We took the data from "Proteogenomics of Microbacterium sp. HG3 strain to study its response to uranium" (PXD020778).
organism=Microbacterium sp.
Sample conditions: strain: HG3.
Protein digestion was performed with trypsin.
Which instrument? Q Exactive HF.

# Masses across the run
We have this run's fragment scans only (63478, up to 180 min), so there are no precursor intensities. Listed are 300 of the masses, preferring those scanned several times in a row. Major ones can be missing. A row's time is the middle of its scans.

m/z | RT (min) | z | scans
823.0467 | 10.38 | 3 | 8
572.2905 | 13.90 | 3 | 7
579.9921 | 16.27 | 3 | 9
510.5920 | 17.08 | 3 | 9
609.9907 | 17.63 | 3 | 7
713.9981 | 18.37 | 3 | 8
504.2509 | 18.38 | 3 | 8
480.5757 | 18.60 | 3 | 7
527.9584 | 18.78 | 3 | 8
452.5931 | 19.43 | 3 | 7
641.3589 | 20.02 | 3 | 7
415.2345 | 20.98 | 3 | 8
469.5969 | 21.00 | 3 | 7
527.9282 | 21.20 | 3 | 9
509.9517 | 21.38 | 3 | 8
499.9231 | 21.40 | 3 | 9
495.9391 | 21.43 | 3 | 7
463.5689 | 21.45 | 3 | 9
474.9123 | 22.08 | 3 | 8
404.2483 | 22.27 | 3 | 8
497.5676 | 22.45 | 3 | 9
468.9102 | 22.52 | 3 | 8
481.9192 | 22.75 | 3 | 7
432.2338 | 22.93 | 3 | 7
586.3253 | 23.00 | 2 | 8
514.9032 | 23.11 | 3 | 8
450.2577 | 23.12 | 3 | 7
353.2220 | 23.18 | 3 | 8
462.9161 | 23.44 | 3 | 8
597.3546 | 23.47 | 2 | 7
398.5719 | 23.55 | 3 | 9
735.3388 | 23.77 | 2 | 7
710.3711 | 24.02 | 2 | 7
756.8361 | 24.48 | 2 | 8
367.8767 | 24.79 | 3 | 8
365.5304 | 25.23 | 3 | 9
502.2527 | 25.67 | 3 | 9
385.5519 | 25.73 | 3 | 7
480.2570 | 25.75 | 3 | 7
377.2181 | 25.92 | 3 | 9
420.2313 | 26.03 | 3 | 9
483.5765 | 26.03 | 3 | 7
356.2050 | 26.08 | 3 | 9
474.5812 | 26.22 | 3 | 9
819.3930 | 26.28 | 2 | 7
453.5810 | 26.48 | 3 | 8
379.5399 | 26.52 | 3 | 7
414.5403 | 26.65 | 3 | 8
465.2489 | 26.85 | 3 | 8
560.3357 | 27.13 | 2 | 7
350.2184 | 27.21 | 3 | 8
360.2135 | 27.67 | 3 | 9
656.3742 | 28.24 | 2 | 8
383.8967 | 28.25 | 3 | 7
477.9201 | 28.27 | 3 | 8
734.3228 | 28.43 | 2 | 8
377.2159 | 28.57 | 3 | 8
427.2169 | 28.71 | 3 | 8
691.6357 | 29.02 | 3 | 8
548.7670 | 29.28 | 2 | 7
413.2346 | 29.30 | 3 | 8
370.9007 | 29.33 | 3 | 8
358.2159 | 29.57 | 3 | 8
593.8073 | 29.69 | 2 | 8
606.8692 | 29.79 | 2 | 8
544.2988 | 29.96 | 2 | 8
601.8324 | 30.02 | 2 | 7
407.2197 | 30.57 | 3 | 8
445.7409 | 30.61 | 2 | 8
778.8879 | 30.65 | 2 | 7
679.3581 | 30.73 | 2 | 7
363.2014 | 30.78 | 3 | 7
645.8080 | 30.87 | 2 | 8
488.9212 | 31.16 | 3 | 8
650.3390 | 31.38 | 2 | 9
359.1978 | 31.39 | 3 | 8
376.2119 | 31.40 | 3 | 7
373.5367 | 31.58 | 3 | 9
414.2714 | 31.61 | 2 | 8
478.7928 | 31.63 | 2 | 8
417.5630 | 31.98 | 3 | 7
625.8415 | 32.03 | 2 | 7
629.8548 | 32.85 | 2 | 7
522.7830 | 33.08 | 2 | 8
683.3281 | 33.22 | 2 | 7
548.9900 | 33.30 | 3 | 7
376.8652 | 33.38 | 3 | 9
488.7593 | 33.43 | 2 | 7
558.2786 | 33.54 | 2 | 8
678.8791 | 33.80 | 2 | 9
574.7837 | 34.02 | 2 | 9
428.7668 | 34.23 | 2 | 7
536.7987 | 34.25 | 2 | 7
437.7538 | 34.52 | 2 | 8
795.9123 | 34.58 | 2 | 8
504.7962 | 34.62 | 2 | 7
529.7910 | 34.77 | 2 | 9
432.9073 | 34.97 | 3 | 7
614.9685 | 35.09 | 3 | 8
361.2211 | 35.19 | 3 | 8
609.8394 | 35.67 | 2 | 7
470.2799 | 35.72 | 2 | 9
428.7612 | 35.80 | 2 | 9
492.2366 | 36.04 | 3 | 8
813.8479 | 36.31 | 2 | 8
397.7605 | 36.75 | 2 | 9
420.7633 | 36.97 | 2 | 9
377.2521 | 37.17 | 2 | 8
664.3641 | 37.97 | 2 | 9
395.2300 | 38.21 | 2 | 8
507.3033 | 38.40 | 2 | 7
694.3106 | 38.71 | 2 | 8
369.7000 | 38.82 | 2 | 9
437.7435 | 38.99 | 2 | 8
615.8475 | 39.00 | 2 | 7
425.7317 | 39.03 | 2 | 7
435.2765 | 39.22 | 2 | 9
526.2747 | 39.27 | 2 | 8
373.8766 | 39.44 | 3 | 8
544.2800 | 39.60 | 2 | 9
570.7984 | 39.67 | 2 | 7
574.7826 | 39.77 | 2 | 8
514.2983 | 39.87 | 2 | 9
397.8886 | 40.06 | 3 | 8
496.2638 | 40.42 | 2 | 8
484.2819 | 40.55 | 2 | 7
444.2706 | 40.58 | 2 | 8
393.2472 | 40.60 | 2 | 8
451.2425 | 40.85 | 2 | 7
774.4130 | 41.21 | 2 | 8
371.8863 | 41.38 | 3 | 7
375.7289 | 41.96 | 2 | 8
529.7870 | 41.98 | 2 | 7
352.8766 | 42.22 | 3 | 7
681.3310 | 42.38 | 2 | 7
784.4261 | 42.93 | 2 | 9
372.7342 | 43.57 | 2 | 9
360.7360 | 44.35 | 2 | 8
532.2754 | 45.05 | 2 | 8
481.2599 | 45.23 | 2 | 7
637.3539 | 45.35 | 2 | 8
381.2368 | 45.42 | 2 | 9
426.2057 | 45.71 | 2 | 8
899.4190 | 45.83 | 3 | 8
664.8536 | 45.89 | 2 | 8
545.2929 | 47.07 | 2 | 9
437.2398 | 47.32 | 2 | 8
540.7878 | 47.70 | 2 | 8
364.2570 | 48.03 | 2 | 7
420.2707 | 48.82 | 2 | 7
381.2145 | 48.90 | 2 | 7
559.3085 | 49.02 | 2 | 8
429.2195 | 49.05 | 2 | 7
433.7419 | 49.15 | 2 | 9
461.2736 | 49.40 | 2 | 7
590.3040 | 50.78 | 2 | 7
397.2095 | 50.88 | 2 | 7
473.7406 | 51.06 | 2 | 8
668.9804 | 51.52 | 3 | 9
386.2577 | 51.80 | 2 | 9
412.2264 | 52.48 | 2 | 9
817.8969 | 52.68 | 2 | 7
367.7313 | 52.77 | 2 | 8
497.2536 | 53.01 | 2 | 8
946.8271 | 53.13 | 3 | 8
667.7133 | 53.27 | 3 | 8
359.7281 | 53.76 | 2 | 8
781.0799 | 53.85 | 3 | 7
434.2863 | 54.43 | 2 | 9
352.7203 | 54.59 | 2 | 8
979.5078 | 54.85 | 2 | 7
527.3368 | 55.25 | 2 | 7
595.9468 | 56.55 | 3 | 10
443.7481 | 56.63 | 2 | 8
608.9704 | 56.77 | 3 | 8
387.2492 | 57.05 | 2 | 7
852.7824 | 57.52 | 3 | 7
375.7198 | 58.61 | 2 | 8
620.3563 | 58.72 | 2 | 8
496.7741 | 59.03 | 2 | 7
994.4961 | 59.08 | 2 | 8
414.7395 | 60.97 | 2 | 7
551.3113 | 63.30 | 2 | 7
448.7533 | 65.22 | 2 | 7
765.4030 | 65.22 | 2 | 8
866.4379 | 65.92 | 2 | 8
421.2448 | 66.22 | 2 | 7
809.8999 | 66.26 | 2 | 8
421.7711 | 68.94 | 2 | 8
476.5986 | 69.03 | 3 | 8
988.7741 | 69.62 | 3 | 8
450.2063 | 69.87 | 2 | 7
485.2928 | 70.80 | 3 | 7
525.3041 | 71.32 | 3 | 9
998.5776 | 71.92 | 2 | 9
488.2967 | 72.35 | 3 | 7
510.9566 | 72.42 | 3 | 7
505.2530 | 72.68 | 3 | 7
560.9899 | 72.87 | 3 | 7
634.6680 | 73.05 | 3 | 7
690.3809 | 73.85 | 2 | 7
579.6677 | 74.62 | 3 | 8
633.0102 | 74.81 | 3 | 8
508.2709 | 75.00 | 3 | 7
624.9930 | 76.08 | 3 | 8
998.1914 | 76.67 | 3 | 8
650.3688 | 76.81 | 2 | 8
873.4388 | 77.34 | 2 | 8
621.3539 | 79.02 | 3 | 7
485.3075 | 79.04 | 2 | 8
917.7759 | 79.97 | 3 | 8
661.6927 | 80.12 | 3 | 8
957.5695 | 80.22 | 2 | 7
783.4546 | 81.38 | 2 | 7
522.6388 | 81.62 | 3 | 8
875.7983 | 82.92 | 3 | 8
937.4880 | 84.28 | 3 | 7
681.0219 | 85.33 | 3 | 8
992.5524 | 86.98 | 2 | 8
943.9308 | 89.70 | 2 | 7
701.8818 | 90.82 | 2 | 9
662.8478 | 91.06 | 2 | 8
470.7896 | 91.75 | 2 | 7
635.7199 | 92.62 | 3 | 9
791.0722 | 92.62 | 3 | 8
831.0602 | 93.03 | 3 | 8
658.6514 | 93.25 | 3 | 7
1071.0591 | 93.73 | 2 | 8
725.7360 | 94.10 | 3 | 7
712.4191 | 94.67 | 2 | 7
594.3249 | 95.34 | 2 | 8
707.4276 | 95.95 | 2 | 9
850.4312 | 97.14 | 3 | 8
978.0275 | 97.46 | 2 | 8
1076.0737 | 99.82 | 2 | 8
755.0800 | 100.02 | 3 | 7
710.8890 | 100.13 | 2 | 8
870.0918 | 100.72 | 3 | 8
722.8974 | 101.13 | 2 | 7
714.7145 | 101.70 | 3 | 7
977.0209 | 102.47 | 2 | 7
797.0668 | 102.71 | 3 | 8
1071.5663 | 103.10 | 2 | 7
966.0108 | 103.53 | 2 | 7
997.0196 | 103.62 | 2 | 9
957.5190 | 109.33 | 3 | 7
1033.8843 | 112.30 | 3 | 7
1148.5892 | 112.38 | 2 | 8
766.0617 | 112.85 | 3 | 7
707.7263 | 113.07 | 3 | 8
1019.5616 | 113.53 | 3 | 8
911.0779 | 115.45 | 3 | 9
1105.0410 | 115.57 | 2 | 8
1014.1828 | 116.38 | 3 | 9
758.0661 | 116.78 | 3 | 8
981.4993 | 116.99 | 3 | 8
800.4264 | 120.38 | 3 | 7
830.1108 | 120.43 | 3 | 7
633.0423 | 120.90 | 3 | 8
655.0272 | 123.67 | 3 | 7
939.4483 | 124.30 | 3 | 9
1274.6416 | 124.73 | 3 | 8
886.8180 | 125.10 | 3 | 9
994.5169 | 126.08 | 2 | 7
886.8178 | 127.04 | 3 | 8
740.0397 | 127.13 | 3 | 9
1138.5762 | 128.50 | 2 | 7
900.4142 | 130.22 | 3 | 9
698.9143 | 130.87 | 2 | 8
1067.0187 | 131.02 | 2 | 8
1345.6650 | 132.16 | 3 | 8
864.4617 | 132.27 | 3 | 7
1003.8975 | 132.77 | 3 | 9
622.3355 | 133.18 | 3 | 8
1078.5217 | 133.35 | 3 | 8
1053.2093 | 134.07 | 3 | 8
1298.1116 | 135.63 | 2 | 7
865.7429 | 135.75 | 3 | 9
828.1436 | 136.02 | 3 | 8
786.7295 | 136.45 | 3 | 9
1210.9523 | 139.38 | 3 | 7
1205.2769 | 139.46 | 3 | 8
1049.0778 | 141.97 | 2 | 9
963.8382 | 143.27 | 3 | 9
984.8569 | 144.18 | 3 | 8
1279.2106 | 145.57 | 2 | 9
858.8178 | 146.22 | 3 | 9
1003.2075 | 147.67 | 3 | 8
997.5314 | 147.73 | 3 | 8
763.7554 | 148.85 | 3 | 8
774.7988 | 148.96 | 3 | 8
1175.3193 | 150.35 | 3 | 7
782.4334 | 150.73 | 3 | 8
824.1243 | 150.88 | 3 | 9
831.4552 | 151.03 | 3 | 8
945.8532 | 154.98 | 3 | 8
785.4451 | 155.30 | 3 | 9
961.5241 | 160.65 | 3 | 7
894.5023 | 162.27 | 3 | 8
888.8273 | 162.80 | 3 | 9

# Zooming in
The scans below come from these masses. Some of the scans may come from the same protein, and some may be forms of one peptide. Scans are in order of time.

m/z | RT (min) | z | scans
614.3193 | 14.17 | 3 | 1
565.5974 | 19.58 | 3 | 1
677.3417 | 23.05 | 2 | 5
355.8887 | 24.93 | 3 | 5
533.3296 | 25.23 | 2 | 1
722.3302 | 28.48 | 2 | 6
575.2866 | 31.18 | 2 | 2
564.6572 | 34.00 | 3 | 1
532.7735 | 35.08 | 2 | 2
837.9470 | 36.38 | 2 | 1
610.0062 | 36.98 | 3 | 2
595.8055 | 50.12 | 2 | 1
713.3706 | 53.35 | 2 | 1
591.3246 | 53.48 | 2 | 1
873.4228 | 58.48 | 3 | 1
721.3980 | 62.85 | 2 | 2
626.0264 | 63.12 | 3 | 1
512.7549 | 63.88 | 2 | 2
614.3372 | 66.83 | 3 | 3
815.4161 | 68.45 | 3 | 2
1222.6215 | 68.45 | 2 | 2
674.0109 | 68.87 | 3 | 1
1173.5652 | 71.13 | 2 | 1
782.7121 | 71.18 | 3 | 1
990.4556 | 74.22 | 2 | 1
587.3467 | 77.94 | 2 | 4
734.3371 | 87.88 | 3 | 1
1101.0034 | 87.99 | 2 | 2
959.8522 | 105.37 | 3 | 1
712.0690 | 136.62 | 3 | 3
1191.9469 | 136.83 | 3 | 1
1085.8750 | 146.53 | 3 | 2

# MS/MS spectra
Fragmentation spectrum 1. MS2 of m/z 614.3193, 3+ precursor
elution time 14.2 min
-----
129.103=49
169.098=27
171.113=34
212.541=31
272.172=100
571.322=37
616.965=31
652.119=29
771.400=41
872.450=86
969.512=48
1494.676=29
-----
Matched peaks: {"272.172": "y2", "571.322": "y5", "771.400": "y7", "129.103": "b2²⁺", "872.450": "b9", "969.512": "b10", "169.098": "int AP", "171.113": "int AV"}
Candidates:
1) KKSGDDAVAPTAEAVEPR, high, 90%

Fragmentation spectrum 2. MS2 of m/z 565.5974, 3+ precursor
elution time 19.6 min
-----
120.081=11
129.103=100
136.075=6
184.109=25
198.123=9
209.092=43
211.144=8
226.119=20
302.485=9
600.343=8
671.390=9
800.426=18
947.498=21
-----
Matched peaks: {"129.103": "b2²⁺", "136.075": "immonium Y"}
Candidates:
1) KKADLTDDDYAHM[Oxidation]R, low, 60%

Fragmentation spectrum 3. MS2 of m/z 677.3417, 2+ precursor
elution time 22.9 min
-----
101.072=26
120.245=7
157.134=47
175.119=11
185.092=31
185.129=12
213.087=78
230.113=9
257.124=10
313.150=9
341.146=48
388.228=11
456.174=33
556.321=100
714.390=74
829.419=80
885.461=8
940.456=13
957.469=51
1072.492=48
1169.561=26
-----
Matched peaks: no assignments
Candidates: unknown

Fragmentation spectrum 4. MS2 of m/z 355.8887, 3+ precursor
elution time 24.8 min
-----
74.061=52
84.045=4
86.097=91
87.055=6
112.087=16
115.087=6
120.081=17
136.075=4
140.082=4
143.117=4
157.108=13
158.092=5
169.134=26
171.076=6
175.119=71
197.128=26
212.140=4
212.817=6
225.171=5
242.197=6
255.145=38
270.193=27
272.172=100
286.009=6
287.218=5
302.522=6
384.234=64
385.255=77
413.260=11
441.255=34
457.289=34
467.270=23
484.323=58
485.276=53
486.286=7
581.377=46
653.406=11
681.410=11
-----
Matched peaks: {"175.119": "y1", "272.172": "y2", "385.255": "y3", "484.323": "y4", "581.377": "y5", "270.193": "b2", "384.234": "b3", "485.276": "b4", "681.410": "b6", "157.108": "y1-H2O", "158.092": "y1-NH3", "255.145": "y2-NH3", "467.270": "b4-H2O", "242.197": "a2", "457.289": "a4", "653.406": "a6", "169.134": "int PV-CO", "197.128": "int PV", "74.061": "immonium T", "86.097": "immonium L/I", "87.055": "immonium N", "112.087": "immonium R-NH3"}
Candidates:
1) RLNTPVIPR, very high, 99%

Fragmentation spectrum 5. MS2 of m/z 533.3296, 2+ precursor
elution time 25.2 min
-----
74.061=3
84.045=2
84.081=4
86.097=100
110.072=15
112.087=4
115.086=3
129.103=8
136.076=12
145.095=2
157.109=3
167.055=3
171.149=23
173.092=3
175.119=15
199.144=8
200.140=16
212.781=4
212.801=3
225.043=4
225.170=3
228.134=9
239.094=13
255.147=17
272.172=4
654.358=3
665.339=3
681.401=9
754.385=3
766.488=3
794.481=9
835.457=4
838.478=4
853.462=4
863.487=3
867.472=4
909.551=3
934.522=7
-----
The same neutral mass as scan 4, in a different charge state and at about the same time. Recurring here: scan 4's b6, y1 and y2.
Matched peaks: {"175.119": "y1", "272.172": "y2", "909.551": "y8", "681.401": "b6", "794.481": "b7", "157.109": "y1-H2O", "255.147": "y2-NH3", "766.488": "a7", "200.140": "int LN-CO", "228.134": "int LN", "74.061": "immonium T", "86.097": "immonium L/I", "112.087": "immonium R-NH3"}
Candidates:
1) RLNTPVIPR, very high, 98%

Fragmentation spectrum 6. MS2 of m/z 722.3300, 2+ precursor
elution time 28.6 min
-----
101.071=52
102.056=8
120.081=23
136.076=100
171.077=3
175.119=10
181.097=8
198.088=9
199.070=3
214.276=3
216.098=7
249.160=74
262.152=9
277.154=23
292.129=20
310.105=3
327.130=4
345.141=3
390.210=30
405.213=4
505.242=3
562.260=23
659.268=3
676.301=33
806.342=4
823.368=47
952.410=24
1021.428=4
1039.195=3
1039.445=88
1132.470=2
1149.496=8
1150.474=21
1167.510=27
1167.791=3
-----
Matched peaks: {"175.119": "y1", "262.152": "y2", "390.210": "y3", "505.242": "y4", "562.260": "y5", "676.301": "y6", "823.368": "y7", "952.410": "y8", "1039.445": "y9", "1167.510": "y10", "277.154": "b2", "405.213": "b3", "659.268": "y6-NH3", "806.342": "y7-NH3", "1021.428": "y9-H2O", "1149.496": "y10-H2O", "1150.474": "y10-NH3", "249.160": "a2", "198.088": "int QS-H2O", "216.098": "int QS", "292.129": "int YQ", "327.130": "int QSE-H2O", "345.141": "int QSE", "101.071": "immonium Q", "102.056": "immonium E", "120.081": "immonium F", "136.076": "immonium Y"}
Candidates:
1) LYQSEFNGDQSR, very high, 99%

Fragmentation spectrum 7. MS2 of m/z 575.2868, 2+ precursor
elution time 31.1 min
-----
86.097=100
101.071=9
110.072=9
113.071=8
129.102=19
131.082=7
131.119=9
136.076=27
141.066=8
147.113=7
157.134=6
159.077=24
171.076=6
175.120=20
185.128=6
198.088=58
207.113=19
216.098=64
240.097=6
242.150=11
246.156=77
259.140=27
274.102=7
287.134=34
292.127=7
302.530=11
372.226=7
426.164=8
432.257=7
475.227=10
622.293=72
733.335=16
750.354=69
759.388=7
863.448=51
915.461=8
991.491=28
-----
Matched peaks: {"175.120": "y1", "246.156": "y2", "475.227": "y4", "622.293": "y5", "750.354": "y6", "863.448": "y7", "991.491": "y9", "159.077": "b2", "216.098": "b3", "287.134": "b4", "733.335": "y6-NH3", "141.066": "b2-H2O", "198.088": "b3-H2O", "131.082": "a2", "259.140": "a4", "157.134": "int AL-CO", "185.128": "int AL", "242.150": "int LQ", "86.097": "immonium L/I", "101.071": "immonium Q"}
Candidates:
1) ASGALQFNDAR, very high, 99%

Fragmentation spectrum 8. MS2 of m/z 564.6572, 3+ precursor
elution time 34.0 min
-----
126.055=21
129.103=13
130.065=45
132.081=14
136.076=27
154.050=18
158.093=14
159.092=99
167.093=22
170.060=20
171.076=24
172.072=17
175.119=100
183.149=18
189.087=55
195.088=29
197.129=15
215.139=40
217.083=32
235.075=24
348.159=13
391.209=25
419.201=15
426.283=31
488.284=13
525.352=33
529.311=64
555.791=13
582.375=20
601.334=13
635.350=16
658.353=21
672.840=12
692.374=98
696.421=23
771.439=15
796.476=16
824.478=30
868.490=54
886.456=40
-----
Matched peaks: {"175.119": "y1", "529.311": "y5", "658.353": "y6", "771.439": "y7", "868.490": "y8", "426.283": "b4", "525.352": "b5", "582.375": "b6", "696.421": "b7", "824.478": "b8", "158.093": "y1-NH3", "796.476": "a8"}
Candidates:
1) RVAVVGNQPLEPSAVR, very high, 99%
Looks chimeric with: EIGHGFLAER (2+), giving y4 488.284, y5 635.350, y6 692.374, y8 886.456

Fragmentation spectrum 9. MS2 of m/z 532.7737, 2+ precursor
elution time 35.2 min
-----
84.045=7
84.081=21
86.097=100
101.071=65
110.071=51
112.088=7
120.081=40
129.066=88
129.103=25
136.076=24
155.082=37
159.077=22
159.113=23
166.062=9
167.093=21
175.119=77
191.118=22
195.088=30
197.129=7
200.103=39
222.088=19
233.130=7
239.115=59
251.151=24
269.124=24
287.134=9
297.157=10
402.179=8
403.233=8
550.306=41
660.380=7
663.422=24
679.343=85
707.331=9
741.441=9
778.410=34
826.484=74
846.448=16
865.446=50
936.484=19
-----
Matched peaks: {"175.119": "y1", "403.233": "y3", "550.306": "y4", "679.343": "y5", "778.410": "y6", "865.446": "y7", "936.484": "y8", "129.066": "b2", "200.103": "b3", "287.134": "b4", "269.124": "b4-H2O", "101.071": "a2", "159.077": "int AS", "84.045": "immonium E-H2O", "112.088": "immonium R-NH3", "120.081": "immonium F"}
Candidates:
1) GAASVEFVER, very high, 99%

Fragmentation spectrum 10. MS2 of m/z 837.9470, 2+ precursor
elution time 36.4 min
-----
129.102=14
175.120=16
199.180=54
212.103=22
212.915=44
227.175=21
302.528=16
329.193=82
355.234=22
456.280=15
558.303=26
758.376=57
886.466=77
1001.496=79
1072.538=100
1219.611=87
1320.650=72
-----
Matched peaks: {"175.120": "y1", "329.193": "y3", "558.303": "y5", "758.376": "y7", "886.466": "y8", "1001.496": "y9", "1072.538": "y10", "1219.611": "y11", "1320.650": "y12", "227.175": "b2", "355.234": "b3", "456.280": "b4", "199.180": "a2"}
Candidates:
1) LLQTFADKAEQTPGR, very high, 99%

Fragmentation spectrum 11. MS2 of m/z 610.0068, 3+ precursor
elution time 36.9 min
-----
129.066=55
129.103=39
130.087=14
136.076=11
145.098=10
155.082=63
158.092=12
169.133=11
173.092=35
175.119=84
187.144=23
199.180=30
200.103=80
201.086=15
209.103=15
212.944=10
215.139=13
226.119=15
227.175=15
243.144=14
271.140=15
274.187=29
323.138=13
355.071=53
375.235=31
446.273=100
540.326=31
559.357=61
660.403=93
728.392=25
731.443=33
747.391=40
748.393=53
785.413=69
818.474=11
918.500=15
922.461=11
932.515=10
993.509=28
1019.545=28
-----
Matched peaks: {"175.119": "y1", "375.235": "y3", "446.273": "y4", "559.357": "y5", "660.403": "y6", "731.443": "y7", "818.474": "y8", "932.515": "y10", "1019.545": "y11", "129.066": "b2", "200.103": "b3", "271.140": "b4", "540.326": "b6", "158.092": "y1-NH3", "993.509": "b12-NH3", "243.144": "a4", "145.098": "int AT-CO", "155.082": "int AT-H2O", "173.092": "int AT", "187.144": "int TI-CO", "215.139": "int TI"}
Candidates:
1) AGAALRPATSGGSATIASLR, high, 85%
2) AGAAIRPATSGGSATIASLR, very low, 15%

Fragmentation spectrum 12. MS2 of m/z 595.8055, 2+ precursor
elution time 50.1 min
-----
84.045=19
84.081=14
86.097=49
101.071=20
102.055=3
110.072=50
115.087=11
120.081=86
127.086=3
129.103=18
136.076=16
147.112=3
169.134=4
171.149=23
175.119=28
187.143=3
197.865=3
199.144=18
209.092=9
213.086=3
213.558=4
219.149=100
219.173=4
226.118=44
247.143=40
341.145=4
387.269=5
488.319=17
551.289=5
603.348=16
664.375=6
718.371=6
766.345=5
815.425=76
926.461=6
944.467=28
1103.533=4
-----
Matched peaks: {"175.119": "y1", "387.269": "y3", "488.319": "y4", "603.348": "y5", "718.371": "y6", "815.425": "y7", "944.467": "y8", "247.143": "b2", "926.461": "y8-H2O", "219.149": "a2", "213.086": "int PD", "84.045": "immonium E-H2O", "86.097": "immonium L/I", "102.055": "immonium E", "120.081": "immonium F"}
Candidates:
1) FVEPDDTLVR, very high, 99%

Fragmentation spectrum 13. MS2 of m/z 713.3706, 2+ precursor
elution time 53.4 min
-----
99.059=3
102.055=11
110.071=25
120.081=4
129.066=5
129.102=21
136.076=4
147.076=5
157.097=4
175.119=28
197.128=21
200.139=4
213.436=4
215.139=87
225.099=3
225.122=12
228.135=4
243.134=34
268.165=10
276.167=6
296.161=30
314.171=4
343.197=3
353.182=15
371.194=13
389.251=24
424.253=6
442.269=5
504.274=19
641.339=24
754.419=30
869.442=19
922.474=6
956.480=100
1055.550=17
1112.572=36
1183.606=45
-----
Matched peaks: {"175.119": "y1", "276.167": "y2", "389.251": "y3", "504.274": "y4", "641.339": "y5", "754.419": "y6", "869.442": "y7", "956.480": "y8", "1055.550": "y9", "1112.572": "y10", "1183.606": "y11", "243.134": "b2", "314.171": "b3", "371.194": "b4", "225.122": "b2-H2O", "296.161": "b3-H2O", "353.182": "b4-H2O", "102.055": "a1", "215.139": "a2", "343.197": "a4", "129.066": "int AG", "129.102": "int GV-CO", "157.097": "int GV", "228.135": "int AGV", "110.071": "immonium H"}
Candidates:
1) ELAGVSDLHDLTR, very high, 99%

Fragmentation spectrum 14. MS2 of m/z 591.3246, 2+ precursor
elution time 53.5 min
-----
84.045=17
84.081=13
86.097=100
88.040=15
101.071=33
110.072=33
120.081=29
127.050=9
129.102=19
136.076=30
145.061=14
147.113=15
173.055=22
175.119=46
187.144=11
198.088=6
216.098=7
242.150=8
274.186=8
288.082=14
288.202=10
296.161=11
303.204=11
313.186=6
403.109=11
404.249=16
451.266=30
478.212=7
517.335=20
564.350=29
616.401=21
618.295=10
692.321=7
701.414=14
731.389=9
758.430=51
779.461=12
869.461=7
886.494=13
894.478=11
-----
Matched peaks: {"175.119": "y1", "288.202": "y2", "451.266": "y3", "564.350": "y4", "701.414": "y5", "758.430": "y6", "886.494": "y7", "296.161": "b3", "618.295": "b6", "731.389": "b7", "869.461": "y7-NH3", "84.045": "a1", "242.150": "int LQ", "313.186": "int ALQ", "86.097": "immonium L/I", "101.071": "immonium Q", "110.072": "immonium H", "136.076": "immonium Y"}
Candidates:
1) [Gln->pyro-Glu]-QALQGHLYIR, very high, 99%

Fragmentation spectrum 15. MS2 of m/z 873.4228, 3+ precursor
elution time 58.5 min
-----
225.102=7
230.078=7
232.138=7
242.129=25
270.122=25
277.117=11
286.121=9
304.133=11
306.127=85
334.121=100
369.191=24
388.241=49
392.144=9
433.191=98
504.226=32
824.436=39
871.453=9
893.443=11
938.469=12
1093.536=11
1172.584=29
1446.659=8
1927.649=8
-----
Matched peaks: {"388.241": "y3", "893.443": "y19²⁺", "334.121": "b2", "433.191": "b3", "504.226": "b4", "270.122": "b2-CH4SO", "369.191": "b3-CH4SO", "306.127": "a2", "230.078": "int ND"}
Candidates:
1) M[Oxidation]WVAVNDGSGGGPVGIAEAQTTDGRR via the M+1 peak, low, 55%

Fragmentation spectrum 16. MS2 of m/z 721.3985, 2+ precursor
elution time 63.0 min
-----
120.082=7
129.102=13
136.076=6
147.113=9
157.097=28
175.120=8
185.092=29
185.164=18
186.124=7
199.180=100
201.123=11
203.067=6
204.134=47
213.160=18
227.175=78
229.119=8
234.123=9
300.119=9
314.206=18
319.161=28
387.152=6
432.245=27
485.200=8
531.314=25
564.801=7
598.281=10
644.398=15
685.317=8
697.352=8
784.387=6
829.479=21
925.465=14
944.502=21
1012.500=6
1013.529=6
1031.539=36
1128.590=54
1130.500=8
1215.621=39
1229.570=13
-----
Matched peaks: {"147.113": "y1", "204.134": "y2", "319.161": "y3", "432.245": "y4", "531.314": "y5", "644.398": "y6", "829.479": "y8", "944.502": "y9", "1031.539": "y10", "1128.590": "y11", "564.801": "y11²⁺", "1215.621": "y12", "227.175": "b2", "314.206": "b3", "129.102": "y1-H2O", "186.124": "y2-H2O", "1013.529": "y10-H2O", "199.180": "a2", "157.097": "int SP-CO", "185.092": "int SP", "185.164": "int IV-CO", "201.123": "int LS", "203.067": "int SD", "213.160": "int IV", "229.119": "int LD", "300.119": "int PSD", "387.152": "int SPSD", "485.200": "int PSDGQ", "598.281": "int PSDGQI"}
Candidates:
1) LLSPSDGQIVLDGK, very high, 99%

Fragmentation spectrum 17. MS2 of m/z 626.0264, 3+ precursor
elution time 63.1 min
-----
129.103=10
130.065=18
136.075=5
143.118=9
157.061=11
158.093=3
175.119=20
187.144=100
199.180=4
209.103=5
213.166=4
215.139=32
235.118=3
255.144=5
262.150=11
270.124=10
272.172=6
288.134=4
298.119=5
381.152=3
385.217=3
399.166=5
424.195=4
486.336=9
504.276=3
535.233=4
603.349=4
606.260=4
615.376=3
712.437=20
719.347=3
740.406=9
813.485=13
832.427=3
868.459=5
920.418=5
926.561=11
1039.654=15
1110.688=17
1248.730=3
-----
Matched peaks: {"175.119": "y1", "486.336": "y4", "615.376": "y5", "712.437": "y6", "813.485": "y7", "926.561": "y8", "1039.654": "y9", "1110.688": "y10", "215.139": "b2", "158.093": "y1-NH3", "187.144": "a2", "209.103": "int AH"}
Candidates:
1) TLQAGSAHALITPELVVR, very high, 99%

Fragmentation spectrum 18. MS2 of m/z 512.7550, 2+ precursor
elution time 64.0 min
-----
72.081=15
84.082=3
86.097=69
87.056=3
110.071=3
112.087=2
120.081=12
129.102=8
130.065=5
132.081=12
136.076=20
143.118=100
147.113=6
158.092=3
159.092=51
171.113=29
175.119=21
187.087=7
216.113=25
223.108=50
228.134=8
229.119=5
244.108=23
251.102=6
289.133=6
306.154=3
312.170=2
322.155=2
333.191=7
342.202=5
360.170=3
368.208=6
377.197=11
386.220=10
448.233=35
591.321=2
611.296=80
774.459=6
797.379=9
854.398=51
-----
Matched peaks: {"175.119": "y1", "377.197": "y3", "448.233": "y4", "611.296": "y5", "797.379": "y6", "854.398": "y7", "171.113": "b2", "228.134": "b3", "158.092": "y1-NH3", "289.133": "y2-NH3", "360.170": "y3-NH3", "143.118": "a2", "216.113": "int GW-CO", "244.108": "int GW", "86.097": "immonium L/I", "112.087": "immonium R-NH3", "136.076": "immonium Y", "159.092": "immonium W"}
Candidates:
1) GLGWYAAMR, very high, 99%

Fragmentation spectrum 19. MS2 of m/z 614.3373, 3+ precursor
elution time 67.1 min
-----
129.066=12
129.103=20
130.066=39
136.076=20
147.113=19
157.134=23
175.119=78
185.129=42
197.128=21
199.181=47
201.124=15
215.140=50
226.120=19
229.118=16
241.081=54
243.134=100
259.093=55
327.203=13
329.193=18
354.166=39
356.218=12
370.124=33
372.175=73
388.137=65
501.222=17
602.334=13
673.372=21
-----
Matched peaks: no assignments
Candidates: no reliable match

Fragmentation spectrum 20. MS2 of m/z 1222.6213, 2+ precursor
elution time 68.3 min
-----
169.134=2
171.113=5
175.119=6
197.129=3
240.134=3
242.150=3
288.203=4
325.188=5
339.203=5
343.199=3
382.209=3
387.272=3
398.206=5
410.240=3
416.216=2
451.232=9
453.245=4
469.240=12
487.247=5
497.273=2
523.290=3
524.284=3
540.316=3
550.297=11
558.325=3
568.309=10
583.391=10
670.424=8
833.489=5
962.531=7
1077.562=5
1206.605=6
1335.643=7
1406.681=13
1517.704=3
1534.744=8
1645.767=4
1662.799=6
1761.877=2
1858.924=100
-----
Matched peaks: {"175.119": "y1", "288.203": "y2", "387.272": "y3", "583.391": "y5", "670.424": "y6", "833.489": "y7", "962.531": "y8", "1077.562": "y9", "1206.605": "y10", "1335.643": "y11", "1406.681": "y12", "1534.744": "y13", "1662.799": "y14", "1761.877": "y15", "1858.924": "y16", "171.113": "b2", "242.150": "b3", "343.199": "b4", "487.247": "b6", "1517.704": "y13-NH3", "1645.767": "y14-NH3", "325.188": "b4-H2O", "382.209": "b5-H2O", "469.240": "b6-H2O", "568.309": "b7-H2O", "169.134": "int VP-CO", "197.129": "int VP", "453.245": "int PVQQ", "524.284": "int PVQQA"}
Candidates:
1) AVATGSVPVQQAEEDEYSPVVIR, very high, 99%

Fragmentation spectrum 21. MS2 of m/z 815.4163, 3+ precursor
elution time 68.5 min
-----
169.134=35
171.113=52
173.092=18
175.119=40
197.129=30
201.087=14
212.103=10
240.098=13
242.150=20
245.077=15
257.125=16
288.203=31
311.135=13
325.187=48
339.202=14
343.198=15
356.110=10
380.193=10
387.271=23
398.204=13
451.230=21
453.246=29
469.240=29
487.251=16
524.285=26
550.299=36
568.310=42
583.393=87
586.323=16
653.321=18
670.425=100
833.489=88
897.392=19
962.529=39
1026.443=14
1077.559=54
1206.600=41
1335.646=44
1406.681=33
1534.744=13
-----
Same neutral mass as scan 20, at another charge and at about the same time. The peaks in common include scan 20's y6, y7, y8, y9, y10, y11, y12 and y13.
Matched peaks: {"175.119": "y1", "288.203": "y2", "387.271": "y3", "583.393": "y5", "670.425": "y6", "833.489": "y7", "962.529": "y8", "1077.559": "y9", "1206.600": "y10", "1335.646": "y11", "1406.681": "y12", "1534.744": "y13", "171.113": "b2", "242.150": "b3", "343.198": "b4", "487.251": "b6", "586.323": "b7", "325.187": "b4-H2O", "469.240": "b6-H2O", "568.310": "b7-H2O", "169.134": "int VP-CO", "173.092": "int AT", "197.129": "int VP", "201.087": "int AE", "245.077": "int ED", "257.125": "int QQ", "453.246": "int PVQQ", "524.285": "int PVQQA"}
Candidates:
1) AVATGSVPVQQAEEDEYSPVVIR, very high, 99%

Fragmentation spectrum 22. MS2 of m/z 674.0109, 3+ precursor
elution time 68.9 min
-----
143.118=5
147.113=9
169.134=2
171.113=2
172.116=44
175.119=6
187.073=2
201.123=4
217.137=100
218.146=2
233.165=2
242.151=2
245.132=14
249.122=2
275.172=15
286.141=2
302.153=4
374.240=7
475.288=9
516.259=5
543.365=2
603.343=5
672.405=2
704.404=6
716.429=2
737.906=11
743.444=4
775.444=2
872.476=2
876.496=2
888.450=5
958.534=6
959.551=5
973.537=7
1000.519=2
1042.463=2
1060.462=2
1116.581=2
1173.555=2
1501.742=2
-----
Matched peaks: {"147.113": "y1", "275.172": "y3", "374.240": "y4", "475.288": "y5", "603.343": "y6", "716.429": "y7", "959.551": "y10", "737.906": "y14²⁺", "888.450": "y17²⁺", "245.132": "b2", "302.153": "b3", "201.123": "y2-NH3", "217.137": "a2", "143.118": "int LG-CO", "171.113": "int LG", "187.073": "int GE", "242.151": "int LQ", "516.259": "int DPRF"}
Candidates:
1) MLGEDPRFDATALQTVGAK, very high, 99%

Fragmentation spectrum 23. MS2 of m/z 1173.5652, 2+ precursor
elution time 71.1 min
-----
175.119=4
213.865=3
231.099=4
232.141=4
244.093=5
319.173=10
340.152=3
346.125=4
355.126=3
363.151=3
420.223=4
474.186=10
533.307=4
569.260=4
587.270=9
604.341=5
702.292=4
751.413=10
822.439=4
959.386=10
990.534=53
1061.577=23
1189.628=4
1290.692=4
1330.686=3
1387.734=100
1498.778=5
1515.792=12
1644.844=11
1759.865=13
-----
Matched peaks: {"175.119": "y1", "232.141": "y2", "319.173": "y3", "420.223": "y4", "533.307": "y5", "604.341": "y6", "751.413": "y7", "822.439": "y8", "990.534": "y10", "1061.577": "y11", "1189.628": "y12", "1290.692": "y13", "1387.734": "y14", "1515.792": "y15", "1644.844": "y16", "1759.865": "y17", "231.099": "b2", "346.125": "b3", "474.186": "b4", "587.270": "b5", "702.292": "b6", "959.386": "b8", "1498.778": "y15-NH3", "569.260": "b5-H2O", "244.093": "int DQ"}
Candidates:
1) TEDQLDEQPTQAPAAFALTSGR, very high, 99%

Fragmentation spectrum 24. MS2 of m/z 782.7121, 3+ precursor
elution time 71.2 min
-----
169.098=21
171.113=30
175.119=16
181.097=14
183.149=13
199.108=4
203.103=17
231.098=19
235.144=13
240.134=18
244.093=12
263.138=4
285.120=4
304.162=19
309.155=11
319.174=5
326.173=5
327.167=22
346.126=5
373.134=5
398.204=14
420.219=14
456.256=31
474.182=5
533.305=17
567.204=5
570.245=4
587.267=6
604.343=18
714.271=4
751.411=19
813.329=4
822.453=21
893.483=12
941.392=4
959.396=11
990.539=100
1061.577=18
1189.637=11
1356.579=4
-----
Same neutral mass as scan 23, in a different charge state and at about the same time. Recurring here: that scan's y4, y5, y6, y7, y8, y10, y11 and y12.
Matched peaks: {"175.119": "y1", "319.174": "y3", "420.219": "y4", "533.305": "y5", "604.343": "y6", "751.411": "y7", "822.453": "y8", "893.483": "y9", "990.539": "y10", "1061.577": "y11", "1189.637": "y12", "231.098": "b2", "346.126": "b3", "474.182": "b4", "587.267": "b5", "959.396": "b8", "1356.579": "b12", "570.245": "b5-NH3", "813.329": "b7-H2O", "941.392": "b8-H2O", "203.103": "a2", "169.098": "int AP", "171.113": "int PT-CO", "181.097": "int PT-H2O", "199.108": "int PT", "240.134": "int APA", "244.093": "int DQ", "309.155": "int QPT-H2O", "327.167": "int QPT", "373.134": "int EDQ", "398.204": "int PTQA"}
Candidates:
1) TEDQLDEQPTQAPAAFALTSGR, very high, 99%

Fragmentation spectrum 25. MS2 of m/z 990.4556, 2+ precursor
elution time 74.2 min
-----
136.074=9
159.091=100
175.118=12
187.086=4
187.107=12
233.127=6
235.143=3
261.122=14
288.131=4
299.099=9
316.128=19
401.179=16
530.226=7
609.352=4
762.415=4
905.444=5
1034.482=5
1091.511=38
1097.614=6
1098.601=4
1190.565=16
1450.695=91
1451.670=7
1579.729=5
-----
Matched peaks: {"175.118": "y1", "905.444": "y7", "1034.482": "y8", "1091.511": "y9", "1190.565": "y10", "1450.695": "y12", "1579.729": "y13", "401.179": "b3", "530.226": "b4", "187.107": "a2", "233.127": "int PY-CO", "261.122": "int PY", "288.131": "int WE-CO", "316.128": "int WE", "136.074": "immonium Y", "159.091": "immonium W"}
Candidates:
1) DVWEPYVGESIEYTHR, high, 90%

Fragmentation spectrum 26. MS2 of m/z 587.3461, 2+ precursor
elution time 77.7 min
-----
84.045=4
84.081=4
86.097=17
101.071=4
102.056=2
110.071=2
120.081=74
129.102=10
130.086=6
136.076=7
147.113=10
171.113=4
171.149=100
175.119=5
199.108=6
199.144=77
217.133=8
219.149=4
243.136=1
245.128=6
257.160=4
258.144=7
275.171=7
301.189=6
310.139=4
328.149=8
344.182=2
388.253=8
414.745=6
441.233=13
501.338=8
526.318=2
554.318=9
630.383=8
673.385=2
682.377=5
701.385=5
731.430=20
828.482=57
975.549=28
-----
Matched peaks: {"147.113": "y1", "275.171": "y2", "388.253": "y3", "501.338": "y4", "630.383": "y5", "731.430": "y6", "828.482": "y7", "414.745": "y7²⁺", "975.549": "y8", "199.144": "b2", "129.102": "y1-H2O", "130.086": "y1-NH3", "257.160": "y2-H2O", "258.144": "y2-NH3", "171.149": "a2", "171.113": "int PT-CO", "199.108": "int PT", "217.133": "int FP-CO", "243.136": "int EL", "245.128": "int FP", "310.139": "int PTE-H2O", "328.149": "int PTE", "344.182": "int TEL", "441.233": "int PTEL", "554.318": "int PTELL", "682.377": "int PTELLQ", "84.045": "immonium E-H2O", "84.081": "immonium K-NH3", "86.097": "immonium L/I", "101.071": "immonium Q", "102.056": "immonium E", "120.081": "immonium F"}
Candidates:
1) VVFPTELLQK, very high, 99%

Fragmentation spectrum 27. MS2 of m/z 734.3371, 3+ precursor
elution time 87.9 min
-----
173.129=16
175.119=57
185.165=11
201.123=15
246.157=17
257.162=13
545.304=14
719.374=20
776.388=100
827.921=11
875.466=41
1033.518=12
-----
Matched peaks: {"175.119": "y1", "545.304": "y5", "719.374": "y7", "776.388": "y8", "875.466": "y9", "1033.518": "y11", "173.129": "int LS-CO", "201.123": "int LS"}
Candidates:
1) GGGLSDMFGGGMTSAVGSSGLAER, high, 90%

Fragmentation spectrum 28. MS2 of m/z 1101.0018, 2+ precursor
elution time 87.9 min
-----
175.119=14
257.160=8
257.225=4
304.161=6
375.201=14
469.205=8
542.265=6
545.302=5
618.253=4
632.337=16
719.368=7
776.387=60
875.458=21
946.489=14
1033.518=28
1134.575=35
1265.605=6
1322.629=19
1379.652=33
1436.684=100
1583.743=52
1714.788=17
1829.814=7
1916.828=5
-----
The same neutral mass as scan 27, in a different charge state and at about the same time. Recurring here: scan 27's y1, y5, y7, y8, y9 and y11.
Matched peaks: {"175.119": "y1", "304.161": "y2", "375.201": "y3", "545.302": "y5", "632.337": "y6", "719.368": "y7", "776.387": "y8", "875.458": "y9", "946.489": "y10", "1033.518": "y11", "1134.575": "y12", "1265.605": "y13", "1322.629": "y14", "1379.652": "y15", "1436.684": "y16", "1583.743": "y17", "1714.788": "y18", "1829.814": "y19", "1916.828": "y20", "618.253": "b7", "469.205": "b6-H2O"}
Candidates:
1) GGGLSDMFGGGMTSAVGSSGLAER, very high, 99%

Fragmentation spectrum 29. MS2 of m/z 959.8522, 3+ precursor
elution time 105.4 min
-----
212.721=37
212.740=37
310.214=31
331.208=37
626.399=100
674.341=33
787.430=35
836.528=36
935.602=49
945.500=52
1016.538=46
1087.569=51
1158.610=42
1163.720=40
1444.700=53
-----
Matched peaks: {"331.208": "y3", "674.341": "y6", "787.430": "y7", "945.500": "y9", "1016.538": "y10", "1087.569": "y11", "1158.610": "y12", "1444.700": "y15", "626.399": "b6", "836.528": "b8", "935.602": "b9", "1163.720": "b11", "310.214": "int PLV"}
Candidates:
1) RLATLAPLVLDAAQNGDAAASAIVDEGVR, high, 90%

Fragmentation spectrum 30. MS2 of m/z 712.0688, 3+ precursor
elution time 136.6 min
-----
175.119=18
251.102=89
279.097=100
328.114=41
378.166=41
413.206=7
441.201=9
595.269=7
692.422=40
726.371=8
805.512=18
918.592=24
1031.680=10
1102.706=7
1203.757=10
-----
Matched peaks: {"175.119": "y1", "692.422": "y6", "805.512": "y7", "918.592": "y8", "1031.680": "y9", "1102.706": "y10", "1203.757": "y11", "279.097": "b2", "378.166": "b3", "251.102": "a2", "328.114": "int PDD", "441.201": "int IPDD"}
Candidates:
1) DYVIPDDITALLIPVLAHR, very high, 99%

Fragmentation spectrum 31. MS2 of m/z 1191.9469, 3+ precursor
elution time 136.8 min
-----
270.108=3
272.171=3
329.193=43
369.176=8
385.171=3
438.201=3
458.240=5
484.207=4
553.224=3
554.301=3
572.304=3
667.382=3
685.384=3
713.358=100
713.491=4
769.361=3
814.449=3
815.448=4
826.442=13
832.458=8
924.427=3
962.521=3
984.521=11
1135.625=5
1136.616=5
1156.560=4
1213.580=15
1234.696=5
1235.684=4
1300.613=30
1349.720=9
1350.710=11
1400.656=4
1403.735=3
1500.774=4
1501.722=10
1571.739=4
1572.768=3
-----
Matched peaks: {"329.193": "y3", "458.240": "y4", "713.358": "y7", "826.442": "y8", "984.521": "y10", "1156.560": "y12", "1213.580": "y13", "1300.613": "y14", "572.304": "b7", "685.384": "b8", "832.458": "b9", "1135.625": "b12", "1349.720": "b14", "667.382": "b8-H2O", "814.449": "b9-H2O", "369.176": "int PAAE", "385.171": "int PGTE"}
Candidates:
1) LGSGASVLFFGVVDPAAESVVATVSGGDSALPGTEPGR, high, 90%

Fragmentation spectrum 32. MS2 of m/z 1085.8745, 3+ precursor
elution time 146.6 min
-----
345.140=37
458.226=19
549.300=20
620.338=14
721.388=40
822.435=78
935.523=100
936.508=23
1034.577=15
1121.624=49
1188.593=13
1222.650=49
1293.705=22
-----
Matched peaks: {"549.300": "y5", "620.338": "y6", "721.388": "y7", "822.435": "y8", "935.523": "y9", "1034.577": "y10", "1121.624": "y11", "1293.705": "y13", "345.140": "b4", "458.226": "b5", "1188.593": "b11"}
Candidates:
1) ASADILNDQFLNM[Oxidation]DLGDLATSVITTATSSVR, high, 90%

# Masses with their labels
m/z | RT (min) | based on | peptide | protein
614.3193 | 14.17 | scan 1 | KKSGDDAVAPTAEAVEPR | -
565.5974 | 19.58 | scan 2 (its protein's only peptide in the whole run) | KKADLTDDDYAHM[Oxidation]R (uncertain) | DNA-binding protein (A0A2T7WBX3), if the peptide is right (rests on one peptide)
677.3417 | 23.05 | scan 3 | unlabelled | -
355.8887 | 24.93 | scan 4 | RLNTPVIPR | -
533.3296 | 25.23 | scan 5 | RLNTPVIPR | -
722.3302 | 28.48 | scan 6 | LYQSEFNGDQSR | Uncharacterized protein (A0ACD4BBW7)
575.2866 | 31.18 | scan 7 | ASGALQFNDAR | Uncharacterized protein (A0ACD4BBW7)
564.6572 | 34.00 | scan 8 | RVAVVGNQPLEPSAVR | -
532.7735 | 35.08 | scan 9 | GAASVEFVER | -
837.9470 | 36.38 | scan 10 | LLQTFADKAEQTPGR | -
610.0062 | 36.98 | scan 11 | AGAALRPATSGGSATIASLR | -
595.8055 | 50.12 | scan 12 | FVEPDDTLVR | -
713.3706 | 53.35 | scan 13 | ELAGVSDLHDLTR | -
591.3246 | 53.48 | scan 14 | [Gln->pyro-Glu]-QALQGHLYIR | SseB family protein (A0AAJ5VD23)
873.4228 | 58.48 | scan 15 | M[Oxidation]WVAVNDGSGGGPVGIAEAQTTDGRR via the M+1 peak (uncertain) | SseB family protein (A0AAJ5VD23), if the peptide is right
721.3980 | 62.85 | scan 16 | LLSPSDGQIVLDGK | -
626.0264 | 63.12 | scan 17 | TLQAGSAHALITPELVVR | -
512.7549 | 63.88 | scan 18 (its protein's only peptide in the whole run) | GLGWYAAMR | Membrane protein (A0A147F141) (rests on one peptide)
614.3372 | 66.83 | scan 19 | unlabelled | -
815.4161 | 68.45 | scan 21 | AVATGSVPVQQAEEDEYSPVVIR | -
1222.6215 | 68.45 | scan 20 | AVATGSVPVQQAEEDEYSPVVIR | -
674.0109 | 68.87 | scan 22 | MLGEDPRFDATALQTVGAK | O-methyltransferase (A0A4Y4B5N3)
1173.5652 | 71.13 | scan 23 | TEDQLDEQPTQAPAAFALTSGR | -
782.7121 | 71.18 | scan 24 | TEDQLDEQPTQAPAAFALTSGR | -
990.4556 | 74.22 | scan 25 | DVWEPYVGESIEYTHR | -
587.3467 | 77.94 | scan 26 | VVFPTELLQK | SseB family protein (A0AAJ5VD23)
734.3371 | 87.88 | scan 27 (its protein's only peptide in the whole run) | GGGLSDMFGGGMTSAVGSSGLAER | secG (rests on one peptide)
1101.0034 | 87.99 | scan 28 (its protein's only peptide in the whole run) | GGGLSDMFGGGMTSAVGSSGLAER | secG (rests on one peptide)
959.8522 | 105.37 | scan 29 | RLATLAPLVLDAAQNGDAAASAIVDEGVR | -
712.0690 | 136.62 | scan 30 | DYVIPDDITALLIPVLAHR | -
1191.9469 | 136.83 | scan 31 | LGSGASVLFFGVVDPAAESVVATVSGGDSALPGTEPGR | -
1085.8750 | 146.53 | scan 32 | ASADILNDQFLNM[Oxidation]DLGDLATSVITTATSSVR | -

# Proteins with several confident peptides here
- Scans 6 and 7: 2 peptides of Uncharacterized protein (NMQ05_09175, A0ACD4BBW7, Microbacterium maritypicum). These scans cover residues 102-113 and 179-189 of its 303 residues.
- Scans 14 and 26: 2 peptides of SseB family protein (PWF71_04705, A0AAJ5VD23, Microbacterium maritypicum). These scans cover residues 153-162 and 246-255 of its 385 residues. Scan 15 may belong here too.